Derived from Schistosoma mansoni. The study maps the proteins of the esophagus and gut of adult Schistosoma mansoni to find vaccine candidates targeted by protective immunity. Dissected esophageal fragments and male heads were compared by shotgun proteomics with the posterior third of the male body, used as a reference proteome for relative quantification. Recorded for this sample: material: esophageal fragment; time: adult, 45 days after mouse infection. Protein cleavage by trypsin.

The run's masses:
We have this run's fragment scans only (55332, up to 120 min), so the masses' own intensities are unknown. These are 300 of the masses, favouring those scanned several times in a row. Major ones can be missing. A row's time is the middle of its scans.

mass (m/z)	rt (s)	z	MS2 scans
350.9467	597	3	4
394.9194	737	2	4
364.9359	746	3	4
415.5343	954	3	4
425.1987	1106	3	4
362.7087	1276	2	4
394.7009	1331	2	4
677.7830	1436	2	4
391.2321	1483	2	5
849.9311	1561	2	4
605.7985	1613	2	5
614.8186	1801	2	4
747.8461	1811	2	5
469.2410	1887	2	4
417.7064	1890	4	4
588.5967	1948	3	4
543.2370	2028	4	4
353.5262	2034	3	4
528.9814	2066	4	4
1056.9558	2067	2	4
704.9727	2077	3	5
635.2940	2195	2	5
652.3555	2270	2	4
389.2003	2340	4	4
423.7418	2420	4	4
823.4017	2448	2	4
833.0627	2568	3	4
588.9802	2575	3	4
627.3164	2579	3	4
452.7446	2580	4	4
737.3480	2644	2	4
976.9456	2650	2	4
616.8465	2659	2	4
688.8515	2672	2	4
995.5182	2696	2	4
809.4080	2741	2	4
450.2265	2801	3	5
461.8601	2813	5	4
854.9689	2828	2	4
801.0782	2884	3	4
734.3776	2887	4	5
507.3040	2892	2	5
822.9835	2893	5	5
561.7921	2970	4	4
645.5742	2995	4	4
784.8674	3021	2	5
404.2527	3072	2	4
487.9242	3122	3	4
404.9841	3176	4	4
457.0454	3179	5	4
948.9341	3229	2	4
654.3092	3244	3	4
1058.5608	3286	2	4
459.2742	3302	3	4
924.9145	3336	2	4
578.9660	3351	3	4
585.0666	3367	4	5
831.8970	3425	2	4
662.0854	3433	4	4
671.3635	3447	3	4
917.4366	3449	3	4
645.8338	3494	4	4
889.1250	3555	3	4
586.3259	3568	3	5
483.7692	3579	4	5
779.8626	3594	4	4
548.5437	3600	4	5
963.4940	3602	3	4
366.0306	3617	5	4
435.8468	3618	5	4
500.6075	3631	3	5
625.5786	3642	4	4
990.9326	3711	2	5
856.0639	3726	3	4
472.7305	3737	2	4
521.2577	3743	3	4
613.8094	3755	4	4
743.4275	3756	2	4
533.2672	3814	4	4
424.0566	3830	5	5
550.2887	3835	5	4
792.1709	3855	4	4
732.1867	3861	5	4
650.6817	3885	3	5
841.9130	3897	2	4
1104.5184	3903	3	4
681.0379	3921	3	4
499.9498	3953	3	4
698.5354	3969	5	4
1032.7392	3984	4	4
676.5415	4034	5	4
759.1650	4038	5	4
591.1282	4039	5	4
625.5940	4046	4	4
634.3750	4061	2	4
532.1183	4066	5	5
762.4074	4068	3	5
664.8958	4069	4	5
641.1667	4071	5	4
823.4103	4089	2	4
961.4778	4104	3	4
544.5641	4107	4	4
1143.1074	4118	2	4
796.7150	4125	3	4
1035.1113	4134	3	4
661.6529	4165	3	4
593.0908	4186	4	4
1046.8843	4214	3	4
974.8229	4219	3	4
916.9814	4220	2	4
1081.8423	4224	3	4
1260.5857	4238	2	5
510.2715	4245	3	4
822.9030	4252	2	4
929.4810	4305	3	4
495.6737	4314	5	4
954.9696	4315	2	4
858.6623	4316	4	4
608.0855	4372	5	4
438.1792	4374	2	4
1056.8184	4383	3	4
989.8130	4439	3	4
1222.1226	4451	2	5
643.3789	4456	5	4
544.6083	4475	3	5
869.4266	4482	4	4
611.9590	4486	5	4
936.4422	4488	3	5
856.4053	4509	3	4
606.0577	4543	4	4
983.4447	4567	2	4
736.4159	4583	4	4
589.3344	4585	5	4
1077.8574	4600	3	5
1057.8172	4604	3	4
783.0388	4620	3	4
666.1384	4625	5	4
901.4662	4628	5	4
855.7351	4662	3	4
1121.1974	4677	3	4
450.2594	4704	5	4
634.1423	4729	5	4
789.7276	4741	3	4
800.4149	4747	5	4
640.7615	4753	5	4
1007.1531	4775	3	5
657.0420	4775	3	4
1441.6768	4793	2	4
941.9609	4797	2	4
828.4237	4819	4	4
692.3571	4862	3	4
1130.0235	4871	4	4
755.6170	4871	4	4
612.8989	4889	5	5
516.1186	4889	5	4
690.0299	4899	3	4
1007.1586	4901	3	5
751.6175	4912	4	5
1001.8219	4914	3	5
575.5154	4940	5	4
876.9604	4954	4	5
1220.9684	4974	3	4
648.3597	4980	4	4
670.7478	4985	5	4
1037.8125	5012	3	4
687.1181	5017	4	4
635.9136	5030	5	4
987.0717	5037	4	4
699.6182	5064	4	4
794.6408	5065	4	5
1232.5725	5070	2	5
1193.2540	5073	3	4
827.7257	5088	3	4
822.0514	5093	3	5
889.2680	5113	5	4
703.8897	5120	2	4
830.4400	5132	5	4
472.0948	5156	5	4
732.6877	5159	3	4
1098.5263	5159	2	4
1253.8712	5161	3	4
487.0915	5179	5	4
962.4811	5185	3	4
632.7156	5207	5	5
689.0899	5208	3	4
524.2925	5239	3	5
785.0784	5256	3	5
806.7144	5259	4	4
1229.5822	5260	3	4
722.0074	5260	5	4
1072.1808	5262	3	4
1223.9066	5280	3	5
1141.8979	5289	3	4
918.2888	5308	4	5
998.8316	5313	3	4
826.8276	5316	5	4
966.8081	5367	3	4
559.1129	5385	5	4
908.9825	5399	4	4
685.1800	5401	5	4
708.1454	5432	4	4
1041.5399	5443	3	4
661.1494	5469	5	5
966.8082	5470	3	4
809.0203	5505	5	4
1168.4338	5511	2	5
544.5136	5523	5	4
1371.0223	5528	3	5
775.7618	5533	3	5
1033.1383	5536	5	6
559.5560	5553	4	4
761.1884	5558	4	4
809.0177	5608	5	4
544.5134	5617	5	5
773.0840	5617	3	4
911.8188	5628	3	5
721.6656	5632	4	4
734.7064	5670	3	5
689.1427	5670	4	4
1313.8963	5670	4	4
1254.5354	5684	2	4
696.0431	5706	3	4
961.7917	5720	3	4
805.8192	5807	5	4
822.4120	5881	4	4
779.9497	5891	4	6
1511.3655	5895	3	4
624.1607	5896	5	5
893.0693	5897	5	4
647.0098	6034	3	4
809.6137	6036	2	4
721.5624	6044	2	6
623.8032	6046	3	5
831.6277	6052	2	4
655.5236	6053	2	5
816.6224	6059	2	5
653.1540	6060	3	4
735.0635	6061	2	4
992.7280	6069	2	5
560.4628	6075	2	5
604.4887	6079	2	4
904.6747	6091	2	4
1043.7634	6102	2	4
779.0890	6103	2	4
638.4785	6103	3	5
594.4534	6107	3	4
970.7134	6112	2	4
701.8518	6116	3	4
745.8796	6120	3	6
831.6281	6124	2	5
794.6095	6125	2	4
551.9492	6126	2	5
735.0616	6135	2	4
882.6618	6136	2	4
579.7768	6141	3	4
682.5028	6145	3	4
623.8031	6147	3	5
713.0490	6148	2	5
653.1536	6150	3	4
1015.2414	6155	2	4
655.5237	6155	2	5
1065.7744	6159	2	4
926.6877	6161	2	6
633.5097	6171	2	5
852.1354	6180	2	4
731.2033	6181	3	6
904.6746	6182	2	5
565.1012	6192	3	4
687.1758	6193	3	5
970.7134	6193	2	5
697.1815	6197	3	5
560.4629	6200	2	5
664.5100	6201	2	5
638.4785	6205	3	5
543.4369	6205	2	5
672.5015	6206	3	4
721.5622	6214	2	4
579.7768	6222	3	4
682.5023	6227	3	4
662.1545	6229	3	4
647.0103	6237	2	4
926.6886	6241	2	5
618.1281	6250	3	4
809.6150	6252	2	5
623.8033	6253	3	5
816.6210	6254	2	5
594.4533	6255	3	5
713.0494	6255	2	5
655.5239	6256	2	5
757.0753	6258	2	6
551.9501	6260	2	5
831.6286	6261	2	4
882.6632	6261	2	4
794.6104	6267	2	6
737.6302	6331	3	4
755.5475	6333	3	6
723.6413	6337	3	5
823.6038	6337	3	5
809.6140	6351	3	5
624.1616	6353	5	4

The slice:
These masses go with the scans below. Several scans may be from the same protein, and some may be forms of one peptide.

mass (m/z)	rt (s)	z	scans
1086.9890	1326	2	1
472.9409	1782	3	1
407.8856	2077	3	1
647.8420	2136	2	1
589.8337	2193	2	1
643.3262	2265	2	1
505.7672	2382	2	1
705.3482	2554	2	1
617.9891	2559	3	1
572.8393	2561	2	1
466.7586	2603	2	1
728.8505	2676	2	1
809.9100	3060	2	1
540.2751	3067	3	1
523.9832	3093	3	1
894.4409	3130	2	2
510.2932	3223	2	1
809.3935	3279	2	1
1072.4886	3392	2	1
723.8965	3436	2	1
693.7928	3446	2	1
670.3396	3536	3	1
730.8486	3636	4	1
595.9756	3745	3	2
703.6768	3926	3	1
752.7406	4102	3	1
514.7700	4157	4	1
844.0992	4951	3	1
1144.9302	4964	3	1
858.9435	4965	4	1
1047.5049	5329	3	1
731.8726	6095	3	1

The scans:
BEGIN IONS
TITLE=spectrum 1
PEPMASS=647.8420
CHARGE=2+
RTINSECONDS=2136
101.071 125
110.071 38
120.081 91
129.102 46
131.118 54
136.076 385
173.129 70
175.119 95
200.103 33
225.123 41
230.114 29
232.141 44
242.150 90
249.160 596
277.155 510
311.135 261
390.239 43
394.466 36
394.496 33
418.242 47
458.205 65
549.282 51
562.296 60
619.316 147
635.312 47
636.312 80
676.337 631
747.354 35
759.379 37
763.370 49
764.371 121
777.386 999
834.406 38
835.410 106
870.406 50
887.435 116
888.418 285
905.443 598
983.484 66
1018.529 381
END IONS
Best candidate: YLIQTGGGSSVGR
Confidence: confident
Annotated peaks: 175.119 is y1; 232.141 is y2; 418.242 is y4; 562.296 is y6; 619.316 is y7; 676.337 is y8; 777.386 is y9; 905.443 is y10; 1018.529 is y11; 277.155 is b2; 390.239 is b3; 759.379 is y9-H2O; 887.435 is y10-H2O; 888.418 is y10-NH3; 249.160 is a2; 230.114 is internal-QT; 242.150 is internal-IQ; 101.071 is imm. Q; 136.076 is imm. Y

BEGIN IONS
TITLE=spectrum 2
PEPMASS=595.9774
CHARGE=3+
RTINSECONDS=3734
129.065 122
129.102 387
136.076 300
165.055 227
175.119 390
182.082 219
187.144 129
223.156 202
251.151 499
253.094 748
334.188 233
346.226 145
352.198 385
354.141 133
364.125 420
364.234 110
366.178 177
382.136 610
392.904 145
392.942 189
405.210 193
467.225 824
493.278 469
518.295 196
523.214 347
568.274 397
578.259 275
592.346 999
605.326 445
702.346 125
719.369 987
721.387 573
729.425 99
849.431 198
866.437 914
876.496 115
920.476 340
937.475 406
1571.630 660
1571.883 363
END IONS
Best candidate: HLLEVEQAFNSLTER
Confidence: confident
Annotated peaks: 175.119 is y1; 405.210 is y3; 518.295 is y4; 605.326 is y5; 719.369 is y6; 866.437 is y7; 937.475 is y8; 251.151 is b2; 364.234 is b3; 493.278 is b4; 592.346 is b5; 721.387 is b6; 920.476 is b8; 702.346 is y6-NH3; 346.226 is b3-H2O; 223.156 is a2

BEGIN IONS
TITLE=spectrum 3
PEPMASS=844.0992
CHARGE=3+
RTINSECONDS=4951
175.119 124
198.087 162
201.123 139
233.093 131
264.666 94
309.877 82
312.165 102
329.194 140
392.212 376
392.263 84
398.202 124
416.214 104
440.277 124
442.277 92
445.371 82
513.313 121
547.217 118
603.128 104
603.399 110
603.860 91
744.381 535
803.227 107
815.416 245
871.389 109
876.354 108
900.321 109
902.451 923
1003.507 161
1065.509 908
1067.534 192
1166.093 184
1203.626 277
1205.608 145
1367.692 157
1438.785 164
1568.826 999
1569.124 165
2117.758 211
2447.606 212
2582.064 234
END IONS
Best candidate: SLNTIEFLREYVYSAAC[Carbamidomethyl]AIGPR
Confidence: confident
Annotated peaks: 175.119 is y1; 329.194 is y3; 442.277 is y4; 513.313 is y5; 744.381 is y7; 815.416 is y8; 902.451 is y9; 1065.509 is y10; 201.123 is b2; 416.214 is b4; 1203.626 is b10; 312.165 is y3-NH3; 398.202 is b4-H2O

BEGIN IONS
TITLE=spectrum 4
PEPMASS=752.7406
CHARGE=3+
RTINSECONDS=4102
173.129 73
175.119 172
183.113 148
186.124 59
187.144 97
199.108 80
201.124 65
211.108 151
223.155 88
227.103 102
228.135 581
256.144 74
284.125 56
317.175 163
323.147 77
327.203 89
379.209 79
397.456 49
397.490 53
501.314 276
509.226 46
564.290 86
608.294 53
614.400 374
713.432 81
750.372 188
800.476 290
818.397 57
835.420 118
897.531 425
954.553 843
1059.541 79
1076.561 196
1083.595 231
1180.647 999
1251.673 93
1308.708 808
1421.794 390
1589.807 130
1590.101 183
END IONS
Best candidate: INVWNAHLGAPEGPWINVIR
Confidence: confident
Annotated peaks: 175.119 is y1; 501.314 is y4; 614.400 is y5; 800.476 is y6; 897.531 is y7; 954.553 is y8; 1083.595 is y9; 1180.647 is y10; 1308.708 is y12; 1421.794 is y13; 228.135 is b2; 327.203 is b3; 835.420 is b7; 1076.561 is b10; 211.108 is b2-NH3; 818.397 is b7-NH3; 1059.541 is b10-NH3; 199.108 is internal-PE-CO; 227.103 is internal-PE; 284.125 is internal-PEG; 323.147 is internal-NAH; 379.209 is internal-AHLG; 509.226 is internal-WNAH

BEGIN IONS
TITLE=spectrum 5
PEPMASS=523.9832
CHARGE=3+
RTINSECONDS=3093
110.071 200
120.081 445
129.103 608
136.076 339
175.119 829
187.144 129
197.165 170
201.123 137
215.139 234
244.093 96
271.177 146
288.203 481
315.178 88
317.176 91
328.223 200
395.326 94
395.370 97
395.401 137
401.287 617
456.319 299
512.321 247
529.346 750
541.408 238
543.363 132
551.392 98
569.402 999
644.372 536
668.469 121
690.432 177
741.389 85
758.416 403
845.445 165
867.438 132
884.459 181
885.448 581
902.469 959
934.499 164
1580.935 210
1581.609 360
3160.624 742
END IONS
Best candidate: KLTLLVGSNDQLIR
Confidence: confident
Annotated peaks: 175.119 is y1; 288.203 is y2; 401.287 is y3; 529.346 is y4; 644.372 is y5; 758.416 is y6; 845.445 is y7; 902.469 is y8; 456.319 is b4; 569.402 is b5; 668.469 is b6; 271.177 is y2-NH3; 512.321 is y4-NH3; 741.389 is y6-NH3; 884.459 is y8-H2O; 885.448 is y8-NH3; 551.392 is b5-H2O; 541.408 is a5; 187.144 is internal-LT-CO; 215.139 is internal-LT; 244.093 is internal-DQ; 328.223 is internal-LTL

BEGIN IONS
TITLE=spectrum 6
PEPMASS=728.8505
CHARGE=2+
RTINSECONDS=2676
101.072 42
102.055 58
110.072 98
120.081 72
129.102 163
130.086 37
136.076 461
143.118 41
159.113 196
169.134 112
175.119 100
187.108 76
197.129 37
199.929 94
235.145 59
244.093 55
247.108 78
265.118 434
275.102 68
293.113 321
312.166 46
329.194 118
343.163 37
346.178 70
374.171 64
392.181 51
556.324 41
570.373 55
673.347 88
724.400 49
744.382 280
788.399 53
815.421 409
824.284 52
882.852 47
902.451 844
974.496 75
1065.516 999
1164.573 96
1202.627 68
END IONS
Relative to scan 3, this peptide measures about 1073.59 Da lighter. The peaks in common include scan 3's y1, y3, y7, y8, y9 and y10.
Best candidate: EYVYSAAC[Carbamidomethyl]AIGPR
Confidence: confident
Annotated peaks: 175.119 is y1; 329.194 is y3; 673.347 is y6; 744.382 is y7; 815.421 is y8; 902.451 is y9; 1065.516 is y10; 1164.573 is y11; 293.113 is b2; 392.181 is b3; 312.166 is y3-NH3; 275.102 is b2-H2O; 374.171 is b3-H2O; 102.055 is a1; 265.118 is a2; 136.076 is imm. Y

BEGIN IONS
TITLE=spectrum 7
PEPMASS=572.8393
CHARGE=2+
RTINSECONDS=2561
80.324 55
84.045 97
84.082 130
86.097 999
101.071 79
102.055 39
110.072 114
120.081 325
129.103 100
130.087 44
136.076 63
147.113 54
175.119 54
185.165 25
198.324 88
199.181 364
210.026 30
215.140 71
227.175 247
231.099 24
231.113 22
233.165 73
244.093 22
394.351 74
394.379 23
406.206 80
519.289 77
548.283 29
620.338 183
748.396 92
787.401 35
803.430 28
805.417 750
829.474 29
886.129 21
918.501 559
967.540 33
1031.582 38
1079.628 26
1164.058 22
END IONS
Best candidate: LLIGQTISGSR
Confidence: confident
Annotated peaks: 175.119 is y1; 406.206 is y4; 519.289 is y5; 620.338 is y6; 748.396 is y7; 805.417 is y8; 918.501 is y9; 1031.582 is y10; 227.175 is b2; 787.401 is y8-H2O; 199.181 is a2; 215.140 is internal-TI; 84.045 is imm. Q-NH3; 86.097 is imm. L/I; 101.071 is imm. Q

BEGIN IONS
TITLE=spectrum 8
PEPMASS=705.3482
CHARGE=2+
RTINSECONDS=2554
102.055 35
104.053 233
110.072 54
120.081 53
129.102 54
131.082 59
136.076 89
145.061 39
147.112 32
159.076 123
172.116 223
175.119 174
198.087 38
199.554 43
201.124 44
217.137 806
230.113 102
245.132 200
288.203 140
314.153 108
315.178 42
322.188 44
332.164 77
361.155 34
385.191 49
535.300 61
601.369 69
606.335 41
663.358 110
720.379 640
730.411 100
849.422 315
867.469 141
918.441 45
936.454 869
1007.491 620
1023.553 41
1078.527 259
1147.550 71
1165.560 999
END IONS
Best candidate: MISAASEGGANVFR
Confidence: confident
Annotated peaks: 175.119 is y1; 322.188 is y2; 535.300 is y4; 606.335 is y5; 663.358 is y6; 720.379 is y7; 849.422 is y8; 936.454 is y9; 1007.491 is y10; 1078.527 is y11; 1165.560 is y12; 245.132 is b2; 332.164 is b3; 918.441 is y9-H2O; 1147.550 is y12-H2O; 314.153 is b3-H2O; 385.191 is b4-H2O; 217.137 is a2; 131.082 is internal-SA-CO; 159.076 is internal-SA; 201.124 is internal-IS; 230.113 is internal-SAA; 102.055 is imm. E; 104.053 is imm. M; 120.081 is imm. F

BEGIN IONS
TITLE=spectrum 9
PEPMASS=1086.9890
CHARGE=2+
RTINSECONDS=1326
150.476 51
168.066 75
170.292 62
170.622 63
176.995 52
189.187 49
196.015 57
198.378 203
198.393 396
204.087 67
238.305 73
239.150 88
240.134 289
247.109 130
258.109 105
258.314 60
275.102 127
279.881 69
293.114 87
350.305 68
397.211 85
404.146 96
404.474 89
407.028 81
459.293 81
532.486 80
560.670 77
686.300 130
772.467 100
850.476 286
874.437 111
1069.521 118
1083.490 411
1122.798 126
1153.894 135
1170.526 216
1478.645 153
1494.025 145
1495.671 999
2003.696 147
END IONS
Best candidate: EYEQKPNNSPATQSSDSYK
Confidence: probable
Annotated peaks: 397.211 is y3; 686.300 is y6; 1083.490 is y10; 1170.526 is y11; 1495.671 is y14; 293.114 is b2; 1478.645 is y14-NH3; 275.102 is b2-H2O; 404.146 is b3-H2O

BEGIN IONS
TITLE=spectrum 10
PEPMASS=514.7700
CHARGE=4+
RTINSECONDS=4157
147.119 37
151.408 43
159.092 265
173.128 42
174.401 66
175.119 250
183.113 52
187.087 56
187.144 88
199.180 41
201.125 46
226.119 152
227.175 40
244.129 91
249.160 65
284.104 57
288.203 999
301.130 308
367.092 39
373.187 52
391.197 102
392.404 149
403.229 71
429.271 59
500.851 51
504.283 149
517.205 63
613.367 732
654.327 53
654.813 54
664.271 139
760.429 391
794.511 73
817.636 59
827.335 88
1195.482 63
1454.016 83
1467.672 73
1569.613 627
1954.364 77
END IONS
Best candidate: YHTDFYILDKFPLDIR
Confidence: confident
Annotated peaks: 175.119 is y1; 288.203 is y2; 403.229 is y3; 613.367 is y5; 760.429 is y6; 301.130 is b2; 517.205 is b4; 664.271 is b5; 827.335 is b6; 199.180 is internal-IL-CO; 227.175 is internal-IL; 244.129 is internal-DK; 391.197 is internal-DKF; 504.283 is internal-LDKF

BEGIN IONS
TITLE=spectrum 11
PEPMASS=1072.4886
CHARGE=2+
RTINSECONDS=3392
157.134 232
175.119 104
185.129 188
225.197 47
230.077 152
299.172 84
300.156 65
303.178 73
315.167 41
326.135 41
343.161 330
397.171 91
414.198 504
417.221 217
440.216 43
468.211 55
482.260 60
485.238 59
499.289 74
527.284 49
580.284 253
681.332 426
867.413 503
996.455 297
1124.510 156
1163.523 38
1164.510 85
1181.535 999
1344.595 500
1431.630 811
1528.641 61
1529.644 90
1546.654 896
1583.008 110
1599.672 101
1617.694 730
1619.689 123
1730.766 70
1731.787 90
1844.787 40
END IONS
Best candidate: AINDLADSYGQEWTYNQR
Confidence: confident
Annotated peaks: 175.119 is y1; 303.178 is y2; 417.221 is y3; 580.284 is y4; 681.332 is y5; 867.413 is y6; 996.455 is y7; 1124.510 is y8; 1181.535 is y9; 1344.595 is y10; 1431.630 is y11; 1546.654 is y12; 1617.694 is y13; 1730.766 is y14; 185.129 is b2; 299.172 is b3; 414.198 is b4; 527.284 is b5; 1163.523 is y9-H2O; 1164.510 is y9-NH3; 1528.641 is y12-H2O; 1599.672 is y13-H2O; 397.171 is b4-NH3; 157.134 is a2; 499.289 is a5; 230.077 is internal-ND; 300.156 is internal-DLA; 343.161 is internal-IND; 1529.644 is y12-H2O+i

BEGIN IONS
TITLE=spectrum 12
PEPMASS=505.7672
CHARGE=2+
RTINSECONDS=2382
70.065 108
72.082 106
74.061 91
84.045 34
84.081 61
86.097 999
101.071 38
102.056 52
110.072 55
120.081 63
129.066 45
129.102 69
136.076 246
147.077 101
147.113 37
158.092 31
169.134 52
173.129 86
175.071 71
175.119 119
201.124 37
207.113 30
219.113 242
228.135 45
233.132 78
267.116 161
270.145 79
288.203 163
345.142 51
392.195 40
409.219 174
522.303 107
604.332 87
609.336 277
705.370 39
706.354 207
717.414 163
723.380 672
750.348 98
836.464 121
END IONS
Best candidate: SSINSISFR
Confidence: confident
Annotated peaks: 175.119 is y1; 409.219 is y3; 522.303 is y4; 609.336 is y5; 723.380 is y6; 836.464 is y7; 175.071 is b2; 158.092 is y1-NH3; 392.195 is y3-NH3; 705.370 is y6-H2O; 706.354 is y6-NH3; 270.145 is b3-H2O; 147.077 is a2; 173.129 is internal-SI-CO; 201.124 is internal-SI; 228.135 is internal-IN; 86.097 is imm. L/I; 120.081 is imm. F

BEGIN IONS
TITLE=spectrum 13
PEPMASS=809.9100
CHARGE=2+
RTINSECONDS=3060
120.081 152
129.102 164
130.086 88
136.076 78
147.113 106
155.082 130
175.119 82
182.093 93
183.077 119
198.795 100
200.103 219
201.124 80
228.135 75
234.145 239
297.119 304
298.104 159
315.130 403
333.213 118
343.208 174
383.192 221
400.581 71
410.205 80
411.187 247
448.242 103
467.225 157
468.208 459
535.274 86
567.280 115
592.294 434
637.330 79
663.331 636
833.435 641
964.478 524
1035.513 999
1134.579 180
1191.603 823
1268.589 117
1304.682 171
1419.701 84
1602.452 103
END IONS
Best candidate: QADIGVAMGIAGSDVSK
Confidence: confident
Annotated peaks: 147.113 is y1; 234.145 is y2; 333.213 is y3; 448.242 is y4; 535.274 is y5; 592.294 is y6; 663.331 is y7; 833.435 is y9; 964.478 is y10; 1035.513 is y11; 1134.579 is y12; 1191.603 is y13; 1304.682 is y14; 200.103 is b2; 315.130 is b3; 129.102 is y1-H2O; 130.086 is y1-NH3; 182.093 is b2-H2O; 183.077 is b2-NH3; 297.119 is b3-H2O; 298.104 is b3-NH3; 410.205 is b4-H2O; 411.187 is b4-NH3; 467.225 is b5-H2O; 468.208 is b5-NH3; 567.280 is b6-NH3; 637.330 is b7-H2O; 1268.589 is b14-H2O; 228.135 is internal-GVA

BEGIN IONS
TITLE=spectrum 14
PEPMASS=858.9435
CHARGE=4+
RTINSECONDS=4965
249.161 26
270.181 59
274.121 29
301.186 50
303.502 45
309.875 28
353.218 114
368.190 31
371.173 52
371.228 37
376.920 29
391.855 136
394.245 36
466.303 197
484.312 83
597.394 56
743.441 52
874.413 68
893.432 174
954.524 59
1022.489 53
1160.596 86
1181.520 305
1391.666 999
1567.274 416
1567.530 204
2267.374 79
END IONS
Best candidate: AVVTLIGENGILAATDAYGVLPLC[Carbamidomethyl]QSQFTEGPK
Confidence: probable
Annotated peaks: 301.186 is y3; 893.432 is y8; 1181.520 is y10; 1391.666 is y12; 270.181 is b3; 371.228 is b4; 484.312 is b5; 597.394 is b6; 954.524 is b10; 353.218 is b4-H2O; 466.303 is b5-H2O; 274.121 is internal-LC[Carbamidomethyl]; 371.173 is internal-PLC[Carbamidomethyl]

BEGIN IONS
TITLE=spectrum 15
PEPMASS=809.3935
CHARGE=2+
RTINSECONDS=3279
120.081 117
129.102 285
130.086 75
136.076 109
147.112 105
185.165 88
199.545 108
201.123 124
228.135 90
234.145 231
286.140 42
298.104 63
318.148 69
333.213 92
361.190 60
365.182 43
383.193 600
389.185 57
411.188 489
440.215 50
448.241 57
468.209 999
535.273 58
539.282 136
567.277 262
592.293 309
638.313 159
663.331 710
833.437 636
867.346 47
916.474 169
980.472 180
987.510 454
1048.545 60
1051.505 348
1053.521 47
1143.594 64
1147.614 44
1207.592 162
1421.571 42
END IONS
Relative to scan 13, this peptide measures about 1.03 Da lighter. Recurring here: that scan's y1, y2, y3, y4, y5, y6, y7 and y9.
Best candidate: [Gln->pyro-Glu]-QADIGVAM[Oxidation]GIAGSDVSK
Confidence: confident
Annotated peaks: 147.112 is y1; 234.145 is y2; 333.213 is y3; 448.241 is y4; 535.273 is y5; 592.293 is y6; 663.331 is y7; 833.437 is y9; 980.472 is y10; 1051.505 is y11; 1207.592 is y13; 298.104 is b3; 411.188 is b4; 468.209 is b5; 567.277 is b6; 638.313 is b7; 129.102 is y1-H2O; 130.086 is y1-NH3; 916.474 is y10-CH4SO; 987.510 is y11-CH4SO; 1143.594 is y13-CH4SO; 383.193 is a4; 440.215 is a5; 539.282 is a6; 228.135 is internal-GVA; 286.140 is internal-DIG; 318.148 is internal-VAM[Oxidation]; 389.185 is internal-AM[Oxidation]GI

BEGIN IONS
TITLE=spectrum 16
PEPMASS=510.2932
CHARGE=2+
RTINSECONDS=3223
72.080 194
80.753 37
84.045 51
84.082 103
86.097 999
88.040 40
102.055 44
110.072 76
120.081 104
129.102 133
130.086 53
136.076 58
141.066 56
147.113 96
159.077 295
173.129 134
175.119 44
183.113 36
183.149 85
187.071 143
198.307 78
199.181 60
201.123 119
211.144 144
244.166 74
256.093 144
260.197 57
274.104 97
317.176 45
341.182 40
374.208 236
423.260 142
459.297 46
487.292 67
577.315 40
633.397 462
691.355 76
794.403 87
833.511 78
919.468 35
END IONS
Best candidate: DASIPLYLK
Confidence: confident
Annotated peaks: 147.113 is y1; 260.197 is y2; 423.260 is y3; 633.397 is y5; 833.511 is y7; 187.071 is b2; 274.104 is b3; 129.102 is y1-H2O; 130.086 is y1-NH3; 256.093 is b3-H2O; 88.040 is a1; 159.077 is a2; 173.129 is internal-SI-CO; 183.113 is internal-SI-H2O; 183.149 is internal-IP-CO; 201.123 is internal-SI; 211.144 is internal-IP; 374.208 is internal-PLY; 487.292 is internal-IPLY; 84.082 is imm. K-NH3; 86.097 is imm. L/I; 136.076 is imm. Y

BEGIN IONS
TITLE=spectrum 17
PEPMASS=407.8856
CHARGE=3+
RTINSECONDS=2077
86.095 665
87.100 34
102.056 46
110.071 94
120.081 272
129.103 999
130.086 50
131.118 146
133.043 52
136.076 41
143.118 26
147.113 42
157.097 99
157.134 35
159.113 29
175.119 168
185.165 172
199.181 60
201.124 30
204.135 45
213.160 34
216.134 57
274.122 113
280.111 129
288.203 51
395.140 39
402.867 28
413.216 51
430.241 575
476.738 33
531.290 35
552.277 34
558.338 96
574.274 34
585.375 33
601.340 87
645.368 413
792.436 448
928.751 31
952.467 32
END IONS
Best candidate: GVLC[Carbamidomethyl]FSKPTGR
Confidence: confident
Annotated peaks: 175.119 is y1; 430.241 is y4; 558.338 is y5; 645.368 is y6; 792.436 is y7; 952.467 is y8; 476.738 is y8(2+); 157.097 is b2; 413.216 is y4-NH3; 129.103 is a2; 185.165 is internal-VL-CO; 213.160 is internal-VL; 216.134 is internal-SK; 274.122 is internal-LC[Carbamidomethyl]; 395.140 is internal-C[Carbamidomethyl]FS; 86.095 is imm. L/I; 120.081 is imm. F; 133.043 is imm. C(cam); 87.100 is imm. L/I+i

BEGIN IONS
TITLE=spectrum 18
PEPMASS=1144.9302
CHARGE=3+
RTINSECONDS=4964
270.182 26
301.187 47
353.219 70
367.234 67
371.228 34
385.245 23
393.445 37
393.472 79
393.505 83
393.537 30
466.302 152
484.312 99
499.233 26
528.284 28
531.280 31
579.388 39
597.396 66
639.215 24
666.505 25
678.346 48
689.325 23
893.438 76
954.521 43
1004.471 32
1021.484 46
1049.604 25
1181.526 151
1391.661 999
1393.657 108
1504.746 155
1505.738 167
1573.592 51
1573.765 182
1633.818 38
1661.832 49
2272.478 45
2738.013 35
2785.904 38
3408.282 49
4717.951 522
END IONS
Same neutral mass as scan 14, in a different charge state and at about the same time. Recurring here: scan 14's b4, b5, b6, b10, y3, y8, y10 and y12.
Best candidate: AVVTLIGENGILAATDAYGVLPLC[Carbamidomethyl]QSQFTEGPK
Confidence: probable
Annotated peaks: 301.187 is y3; 531.280 is y5; 678.346 is y6; 893.438 is y8; 1181.526 is y10; 1391.661 is y12; 1504.746 is y13; 270.182 is b3; 371.228 is b4; 484.312 is b5; 597.396 is b6; 954.521 is b10; 1004.471 is y9-NH3; 353.219 is b4-H2O; 466.302 is b5-H2O; 579.388 is b6-H2O; 1049.604 is b11-H2O; 367.234 is internal-GVLP; 385.245 is internal-TLIG; 499.233 is internal-PLC[Carbamidomethyl]Q; 1505.738 is y13+i

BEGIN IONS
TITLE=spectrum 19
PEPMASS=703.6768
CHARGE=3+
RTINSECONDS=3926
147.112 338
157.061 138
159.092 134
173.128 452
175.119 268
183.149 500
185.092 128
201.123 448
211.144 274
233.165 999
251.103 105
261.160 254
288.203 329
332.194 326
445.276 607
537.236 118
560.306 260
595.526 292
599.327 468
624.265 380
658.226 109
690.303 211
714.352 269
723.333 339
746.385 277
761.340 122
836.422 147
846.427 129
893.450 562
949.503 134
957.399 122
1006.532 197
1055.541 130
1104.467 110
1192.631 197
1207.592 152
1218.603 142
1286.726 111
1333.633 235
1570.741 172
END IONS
Best candidate: SDYSPIIDYDLIDHISSR
Confidence: probable
Annotated peaks: 175.119 is y1; 599.327 is y5; 714.352 is y6; 1055.541 is y9; 1218.603 is y10; 1333.633 is y11

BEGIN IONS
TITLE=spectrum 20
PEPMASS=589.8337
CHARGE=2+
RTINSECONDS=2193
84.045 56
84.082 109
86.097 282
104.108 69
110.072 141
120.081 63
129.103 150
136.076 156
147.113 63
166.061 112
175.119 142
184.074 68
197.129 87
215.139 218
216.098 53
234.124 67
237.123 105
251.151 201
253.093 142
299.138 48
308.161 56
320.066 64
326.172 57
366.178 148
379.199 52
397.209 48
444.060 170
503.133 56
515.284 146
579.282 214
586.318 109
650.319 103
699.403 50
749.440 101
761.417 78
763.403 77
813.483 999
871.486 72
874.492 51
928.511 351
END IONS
Best candidate: IHDPVLLSER
Confidence: probable
Annotated peaks: 175.119 is y1; 813.483 is y7; 928.511 is y8; 251.151 is b2; 366.178 is b3; 699.403 is y6-NH3; 197.129 is internal-PV; 253.093 is internal-HD; 84.045 is imm. E-H2O; 86.097 is imm. L/I; 110.072 is imm. H

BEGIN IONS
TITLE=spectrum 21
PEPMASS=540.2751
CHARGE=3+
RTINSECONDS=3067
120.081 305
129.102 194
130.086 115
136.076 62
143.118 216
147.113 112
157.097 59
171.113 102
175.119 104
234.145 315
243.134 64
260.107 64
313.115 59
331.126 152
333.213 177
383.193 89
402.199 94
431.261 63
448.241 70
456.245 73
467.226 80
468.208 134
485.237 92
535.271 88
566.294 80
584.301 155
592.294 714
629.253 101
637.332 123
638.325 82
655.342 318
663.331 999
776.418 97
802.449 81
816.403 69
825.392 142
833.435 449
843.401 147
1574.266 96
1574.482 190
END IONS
The same neutral mass as scan 13, in a different charge state and at about the same time. Recurring here: scan 13's y1, y2, y3, y4, y5, y6, y7 and y9.
Best candidate: QADIGVAMGIAGSDVSK
Confidence: confident
Annotated peaks: 147.113 is y1; 234.145 is y2; 333.213 is y3; 448.241 is y4; 535.271 is y5; 592.294 is y6; 663.331 is y7; 776.418 is y8; 833.435 is y9; 485.237 is b5; 584.301 is b6; 655.342 is b7; 843.401 is b9; 129.102 is y1-H2O; 130.086 is y1-NH3; 816.403 is y9-NH3; 467.226 is b5-H2O; 468.208 is b5-NH3; 566.294 is b6-H2O; 637.332 is b7-H2O; 825.392 is b9-H2O; 143.118 is internal-IG-CO; 157.097 is internal-GV; 171.113 is internal-IG; 260.107 is internal-AMG; 331.126 is internal-AGSD

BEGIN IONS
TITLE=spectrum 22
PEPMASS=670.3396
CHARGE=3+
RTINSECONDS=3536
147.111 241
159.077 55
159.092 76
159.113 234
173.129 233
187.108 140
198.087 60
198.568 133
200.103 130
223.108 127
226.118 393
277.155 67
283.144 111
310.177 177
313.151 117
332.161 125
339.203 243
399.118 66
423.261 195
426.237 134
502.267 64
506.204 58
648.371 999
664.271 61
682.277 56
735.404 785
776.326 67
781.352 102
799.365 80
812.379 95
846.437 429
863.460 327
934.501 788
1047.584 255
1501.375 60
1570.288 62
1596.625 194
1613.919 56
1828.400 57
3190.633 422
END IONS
Best candidate: VSYFSGSAYLAQSPQLYK
Confidence: confident
Annotated peaks: 147.111 is y1; 310.177 is y2; 423.261 is y3; 648.371 is y5; 735.404 is y6; 863.460 is y7; 934.501 is y8; 1047.584 is y9; 187.108 is b2; 799.365 is b8; 846.437 is y7-NH3; 332.161 is b3-H2O; 781.352 is b8-H2O; 159.113 is a2; 159.077 is internal-SA; 200.103 is internal-AQ; 226.118 is internal-PQ; 277.155 is internal-YL; 313.151 is internal-QSP; 339.203 is internal-PQL; 426.237 is internal-SPQL; 502.267 is internal-PQLY

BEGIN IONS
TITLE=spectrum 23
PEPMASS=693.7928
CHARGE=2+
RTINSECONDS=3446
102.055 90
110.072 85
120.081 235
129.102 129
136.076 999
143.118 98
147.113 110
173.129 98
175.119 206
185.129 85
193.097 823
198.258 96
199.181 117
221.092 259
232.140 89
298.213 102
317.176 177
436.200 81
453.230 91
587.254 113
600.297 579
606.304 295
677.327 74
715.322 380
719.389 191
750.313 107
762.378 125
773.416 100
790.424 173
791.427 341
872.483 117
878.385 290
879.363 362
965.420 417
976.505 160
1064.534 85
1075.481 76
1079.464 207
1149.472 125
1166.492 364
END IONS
Best candidate: GYSNSYDFFMR
Confidence: confident
Annotated peaks: 175.119 is y1; 453.230 is y3; 600.297 is y4; 715.322 is y5; 878.385 is y6; 965.420 is y7; 1079.464 is y8; 1166.492 is y9; 221.092 is b2; 436.200 is y3-NH3; 1149.472 is y9-NH3; 193.097 is a2; 120.081 is imm. F; 136.076 is imm. Y
Probably co-isolated: RSDGGNYELTLVNDLGQVK/3 at m/z 693.36, with 147.113 is y1; 587.254 is b6; 750.313 is b7; 773.416 is y7; 872.483 is y8; 879.363 is b8

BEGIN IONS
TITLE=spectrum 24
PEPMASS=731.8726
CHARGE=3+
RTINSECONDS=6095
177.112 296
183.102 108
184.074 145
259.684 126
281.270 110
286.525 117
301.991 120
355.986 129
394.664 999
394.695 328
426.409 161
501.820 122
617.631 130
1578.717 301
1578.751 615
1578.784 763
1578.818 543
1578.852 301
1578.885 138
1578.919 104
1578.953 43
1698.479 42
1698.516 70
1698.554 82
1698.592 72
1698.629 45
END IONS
Best candidate: unidentified

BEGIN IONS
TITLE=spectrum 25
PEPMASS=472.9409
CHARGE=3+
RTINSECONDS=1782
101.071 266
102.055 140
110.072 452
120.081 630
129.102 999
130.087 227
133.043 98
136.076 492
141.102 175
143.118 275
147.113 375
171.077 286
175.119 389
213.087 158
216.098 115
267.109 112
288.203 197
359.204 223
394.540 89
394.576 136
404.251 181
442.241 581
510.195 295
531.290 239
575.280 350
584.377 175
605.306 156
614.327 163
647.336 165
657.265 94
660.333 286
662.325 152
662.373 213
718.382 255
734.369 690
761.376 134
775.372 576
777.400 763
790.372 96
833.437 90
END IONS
Best candidate: LKQTLVSDQSGIK
Confidence: probable
Annotated peaks: 147.113 is y1; 404.251 is y4; 647.336 is y6; 734.369 is y7; 833.437 is y8; 584.377 is b5; 129.102 is y1-H2O; 130.087 is y1-NH3; 101.071 is imm. Q

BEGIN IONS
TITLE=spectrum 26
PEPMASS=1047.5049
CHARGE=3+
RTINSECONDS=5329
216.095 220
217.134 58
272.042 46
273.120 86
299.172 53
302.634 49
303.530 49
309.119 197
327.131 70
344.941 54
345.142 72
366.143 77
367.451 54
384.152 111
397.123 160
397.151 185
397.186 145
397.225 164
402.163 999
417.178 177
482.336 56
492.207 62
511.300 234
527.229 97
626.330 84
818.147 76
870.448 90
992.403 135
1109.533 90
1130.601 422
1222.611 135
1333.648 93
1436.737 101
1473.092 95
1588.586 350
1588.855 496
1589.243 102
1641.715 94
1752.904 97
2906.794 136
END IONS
Best candidate: [Acetyl]-SSQGLPPGWSMGYDSITGFPFFIDHINK
Confidence: possible
Annotated peaks: 511.300 is y4; 626.330 is y5; 1130.601 is y9; 345.142 is b3; 402.163 is b4; 327.131 is b3-H2O; 384.152 is b4-H2O; 273.120 is internal-SQG; 299.172 is internal-QGL

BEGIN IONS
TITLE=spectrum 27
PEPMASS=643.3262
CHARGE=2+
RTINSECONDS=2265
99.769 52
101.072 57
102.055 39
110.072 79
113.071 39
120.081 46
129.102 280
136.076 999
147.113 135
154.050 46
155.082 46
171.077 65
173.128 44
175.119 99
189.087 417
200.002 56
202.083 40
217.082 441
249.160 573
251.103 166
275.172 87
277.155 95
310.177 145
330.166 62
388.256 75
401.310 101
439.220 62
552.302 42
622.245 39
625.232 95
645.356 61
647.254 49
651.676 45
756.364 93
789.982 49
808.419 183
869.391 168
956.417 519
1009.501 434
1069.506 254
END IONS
Best candidate: LYSNYEQLGAK
Confidence: confident
Annotated peaks: 147.113 is y1; 275.172 is y3; 388.256 is y4; 645.356 is y6; 808.419 is y7; 1009.501 is y9; 277.155 is b2; 129.102 is y1-H2O; 249.160 is a2; 202.083 is internal-SN; 251.103 is internal-YS; 101.072 is imm. Q; 102.055 is imm. E; 136.076 is imm. Y

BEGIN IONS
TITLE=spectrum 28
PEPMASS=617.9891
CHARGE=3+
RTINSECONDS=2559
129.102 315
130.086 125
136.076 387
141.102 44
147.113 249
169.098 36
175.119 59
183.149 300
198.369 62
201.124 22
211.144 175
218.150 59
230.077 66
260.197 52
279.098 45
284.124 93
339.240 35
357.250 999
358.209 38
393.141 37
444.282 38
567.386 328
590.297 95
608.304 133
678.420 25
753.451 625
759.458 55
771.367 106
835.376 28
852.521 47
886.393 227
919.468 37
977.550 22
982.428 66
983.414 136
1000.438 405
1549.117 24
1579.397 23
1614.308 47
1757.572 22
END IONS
Best candidate: KTQSYYDNVGEPIPIK
Confidence: confident
Annotated peaks: 147.113 is y1; 260.197 is y2; 357.250 is y3; 567.386 is y5; 753.451 is y7; 852.521 is y8; 358.209 is b3; 608.304 is b5; 771.367 is b6; 886.393 is b7; 1000.438 is b8; 129.102 is y1-H2O; 130.086 is y1-NH3; 339.240 is y3-H2O; 678.420 is y6-H2O; 590.297 is b5-H2O; 982.428 is b8-H2O; 983.414 is b8-NH3; 183.149 is internal-PI-CO; 211.144 is internal-PI; 230.077 is internal-DN; 279.098 is internal-YD; 284.124 is internal-GEP; 393.141 is internal-YDN; 136.076 is imm. Y

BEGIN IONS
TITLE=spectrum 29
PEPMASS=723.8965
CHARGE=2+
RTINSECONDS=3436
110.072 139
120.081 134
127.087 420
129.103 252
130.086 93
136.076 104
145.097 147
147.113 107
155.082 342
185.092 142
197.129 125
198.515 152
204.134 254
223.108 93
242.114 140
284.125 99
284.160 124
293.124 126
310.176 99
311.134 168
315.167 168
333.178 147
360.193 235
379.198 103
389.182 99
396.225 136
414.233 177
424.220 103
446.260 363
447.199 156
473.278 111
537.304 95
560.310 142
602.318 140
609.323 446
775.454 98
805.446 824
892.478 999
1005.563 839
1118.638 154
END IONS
Best candidate: GPSSLLSPVYLEGK
Confidence: confident
Annotated peaks: 147.113 is y1; 204.134 is y2; 333.178 is y3; 446.260 is y4; 609.323 is y5; 805.446 is y7; 892.478 is y8; 1005.563 is y9; 1118.638 is y10; 155.082 is b2; 242.114 is b3; 129.103 is y1-H2O; 130.086 is y1-NH3; 315.167 is y3-H2O; 311.134 is b4-H2O; 424.220 is b5-H2O; 537.304 is b6-H2O; 127.087 is a2; 185.092 is internal-PS; 197.129 is internal-PV; 284.160 is internal-SPV; 360.193 is internal-PVY; 473.278 is internal-PVYL; 602.318 is internal-PVYLE; 136.076 is imm. Y

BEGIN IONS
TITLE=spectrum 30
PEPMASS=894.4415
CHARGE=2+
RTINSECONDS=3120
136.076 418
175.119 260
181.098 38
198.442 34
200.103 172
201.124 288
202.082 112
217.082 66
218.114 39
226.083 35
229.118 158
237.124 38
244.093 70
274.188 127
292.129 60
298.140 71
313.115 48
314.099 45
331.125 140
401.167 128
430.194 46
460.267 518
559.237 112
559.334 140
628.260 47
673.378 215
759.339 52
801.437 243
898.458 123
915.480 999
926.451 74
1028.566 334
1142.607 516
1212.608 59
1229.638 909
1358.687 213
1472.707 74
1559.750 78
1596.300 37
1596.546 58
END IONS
Best candidate: DLSNESNINQNVWVR
Confidence: confident
Annotated peaks: 175.119 is y1; 274.188 is y2; 460.267 is y3; 559.334 is y4; 673.378 is y5; 801.437 is y6; 915.480 is y7; 1028.566 is y8; 1142.607 is y9; 1229.638 is y10; 1358.687 is y11; 1559.750 is y13; 229.118 is b2; 430.194 is b4; 559.237 is b5; 898.458 is y7-NH3; 1212.608 is y10-NH3; 298.140 is b3-H2O; 628.260 is b6-H2O; 201.124 is a2; 202.082 is internal-SN; 217.082 is internal-ES; 226.083 is internal-NE-H2O; 244.093 is internal-NE; 313.115 is internal-SNE-H2O; 331.125 is internal-SNE

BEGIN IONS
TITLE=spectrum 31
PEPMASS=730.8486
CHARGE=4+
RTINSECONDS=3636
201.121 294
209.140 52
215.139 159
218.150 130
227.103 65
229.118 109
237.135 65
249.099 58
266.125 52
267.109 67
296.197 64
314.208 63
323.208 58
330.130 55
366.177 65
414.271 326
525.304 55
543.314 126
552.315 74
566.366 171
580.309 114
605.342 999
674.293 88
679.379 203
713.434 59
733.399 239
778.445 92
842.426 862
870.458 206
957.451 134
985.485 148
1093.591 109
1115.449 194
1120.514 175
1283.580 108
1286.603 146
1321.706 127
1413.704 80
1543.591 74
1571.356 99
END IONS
Best candidate: ITVEEALAHPYFEHYYDPSDEPVAK
Confidence: probable
Annotated peaks: 218.150 is y2; 414.271 is y4; 543.314 is y5; 842.426 is y8; 957.451 is y9; 1120.514 is y10; 1283.580 is y11; 215.139 is b2; 314.208 is b3; 201.121 is y2-NH3; 525.304 is y5-H2O; 296.197 is b3-H2O; 330.130 is internal-EEA; 674.293 is internal-PYFEH
Probably co-isolated: SLLEHVVSLDIDHQPAYVR/3 at m/z 731.06, with 580.309 is b5; 605.342 is y5; 679.379 is b6; 733.399 is y6; 778.445 is b7; 870.458 is y7; 985.485 is y8; 1093.591 is b10; 1321.706 is b12; 1413.704 is y12

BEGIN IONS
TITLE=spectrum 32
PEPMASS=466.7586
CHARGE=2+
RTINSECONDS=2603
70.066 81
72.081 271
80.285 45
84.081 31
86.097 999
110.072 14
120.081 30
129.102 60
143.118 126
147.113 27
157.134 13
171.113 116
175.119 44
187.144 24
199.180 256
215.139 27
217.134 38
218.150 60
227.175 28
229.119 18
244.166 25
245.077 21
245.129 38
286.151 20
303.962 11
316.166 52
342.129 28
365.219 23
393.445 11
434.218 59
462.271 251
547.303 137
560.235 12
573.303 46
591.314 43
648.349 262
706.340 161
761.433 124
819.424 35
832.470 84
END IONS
Best candidate: LLDEPFAK
Confidence: confident
Annotated peaks: 147.113 is y1; 218.150 is y2; 365.219 is y3; 462.271 is y4; 591.314 is y5; 706.340 is y6; 819.424 is y7; 227.175 is b2; 129.102 is y1-H2O; 573.303 is y5-H2O; 199.180 is a2; 217.134 is internal-PF-CO; 229.119 is internal-LD; 245.077 is internal-DE; 245.129 is internal-PF; 316.166 is internal-PFA; 342.129 is internal-DEP; 70.066 is imm. P; 84.081 is imm. K-NH3; 86.097 is imm. L/I; 120.081 is imm. F
Probably co-isolated: VALTLMQR/2 at m/z 466.27, with 171.113 is b2; 175.119 is y1; 434.218 is y3; 547.303 is y4; 648.349 is y5; 761.433 is y6; 832.470 is y7

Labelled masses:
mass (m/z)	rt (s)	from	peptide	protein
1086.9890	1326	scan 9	EYEQKPNNSPATQSSDSYK	Putative bcl2-associated athanogene (A0A3Q0KBW1)
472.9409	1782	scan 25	LKQTLVSDQSGIK	TROVE domain-containing protein (A0A5K4ETH8)
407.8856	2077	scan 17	GVLC[Carbamidomethyl]FSKPTGR	TROVE domain-containing protein (A0A5K4ETH8)
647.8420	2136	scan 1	YLIQTGGGSSVGR	TROVE domain-containing protein (A0A5K4ETH8)
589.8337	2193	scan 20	IHDPVLLSER	Aspartate--tRNA ligase, cytoplasmic (G4VJ11)
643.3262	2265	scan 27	LYSNYEQLGAK	TROVE domain-containing protein (A0A5K4ETH8)
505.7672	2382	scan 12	SSINSISFR	TROVE domain-containing protein (A0A5K4ETH8)
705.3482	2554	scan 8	MISAASEGGANVFR	Aspartate--tRNA ligase, cytoplasmic (G4VJ11)
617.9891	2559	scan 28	KTQSYYDNVGEPIPIK	Putative bcl2-associated athanogene (A0A3Q0KBW1)
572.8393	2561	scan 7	LLIGQTISGSR	TROVE domain-containing protein (A0A5K4ETH8)
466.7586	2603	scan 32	LLDEPFAK	TROVE domain-containing protein (A0A5K4ETH8)
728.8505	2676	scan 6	EYVYSAAC[Carbamidomethyl]AIGPR	TROVE domain-containing protein (A0A5K4ETH8)
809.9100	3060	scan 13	QADIGVAMGIAGSDVSK	Sodium/potassium-transporting ATPase subunit alpha (A0A3Q0KLP2)
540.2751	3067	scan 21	QADIGVAMGIAGSDVSK	Sodium/potassium-transporting ATPase subunit alpha (A0A3Q0KLP2)
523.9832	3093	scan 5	KLTLLVGSNDQLIR	TROVE domain-containing protein (A0A5K4ETH8)
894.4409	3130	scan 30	DLSNESNINQNVWVR	Aspartate--tRNA ligase, cytoplasmic (G4VJ11)
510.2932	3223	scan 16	DASIPLYLK	TROVE domain-containing protein (A0A5K4ETH8)
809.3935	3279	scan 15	[Gln->pyro-Glu]-QADIGVAM[Oxidation]GIAGSDVSK	Sodium/potassium-transporting ATPase subunit alpha (A0A3Q0KLP2)
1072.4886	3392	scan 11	AINDLADSYGQEWTYNQR	Sodium/potassium-transporting ATPase subunit alpha (A0A3Q0KLP2)
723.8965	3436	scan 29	GPSSLLSPVYLEGK	TROVE domain-containing protein (A0A5K4ETH8)
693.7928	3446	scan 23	GYSNSYDFFMR	Aspartate--tRNA ligase, cytoplasmic (G4VJ11)
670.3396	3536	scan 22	VSYFSGSAYLAQSPQLYK	Aspartate--tRNA ligase, cytoplasmic (G4VJ11)
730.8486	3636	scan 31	ITVEEALAHPYFEHYYDPSDEPVAK	Mitogen-activated protein kinase (A0A3Q0KFK2)
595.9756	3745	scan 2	HLLEVEQAFNSLTER	TROVE domain-containing protein (A0A5K4ETH8)
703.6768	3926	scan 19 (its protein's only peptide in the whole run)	SDYSPIIDYDLIDHISSR	isoleucine--tRNA ligase (A0A3Q0KLJ7) (rests on one peptide)
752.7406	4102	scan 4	INVWNAHLGAPEGPWINVIR	TROVE domain-containing protein (A0A5K4ETH8)
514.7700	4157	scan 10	YHTDFYILDKFPLDIR	Aspartate--tRNA ligase, cytoplasmic (G4VJ11)
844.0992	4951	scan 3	SLNTIEFLREYVYSAAC[Carbamidomethyl]AIGPR	TROVE domain-containing protein (A0A5K4ETH8)
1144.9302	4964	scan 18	AVVTLIGENGILAATDAYGVLPLC[Carbamidomethyl]QSQFTEGPK	Aspartate--tRNA ligase, cytoplasmic (G4VJ11)
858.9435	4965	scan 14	AVVTLIGENGILAATDAYGVLPLC[Carbamidomethyl]QSQFTEGPK	Aspartate--tRNA ligase, cytoplasmic (G4VJ11)
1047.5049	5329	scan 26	[Acetyl]-SSQGLPPGWSMGYDSITGFPFFIDHINK (uncertain)	Putative bcl2-associated athanogene (A0A3Q0KBW1), if the peptide is right
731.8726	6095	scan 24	unknown	-

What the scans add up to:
- Scans 1, 2, 3, 4, 5, 6, 7, 12, 16, 17, 25, 27, 29 and 32: 14 peptides of TROVE domain-containing protein (A0A5K4ETH8). These scans cover residues 12-25, 32-39, 1042-1078, 1470-1478, 1486-1496, 2077-2085, 2199-2242, 2490-2503, 2514-2526 and 2725-2735 of its 3234 residues.
- Scans 8, 10, 14, 18, 20, 22, 23 and 30: 7 peptides of Aspartate--tRNA ligase, cytoplasmic (G4VJ11). These scans cover residues 38-70, 76-90, 248-279, 409-424, 436-446 and 457-466 of its 526 residues.
- Scans 9 and 28: 2 peptides of Putative bcl2-associated athanogene (A0A3Q0KBW1). These scans cover residues 95-110 and 128-146 of its 308 residues. Scan 26 may belong here too.
- Scans 11, 13, 15 and 21: 2 peptides of Sodium/potassium-transporting ATPase subunit alpha (A0A3Q0KLP2). These scans cover residues 722-738 and 889-906 of its 1019 residues.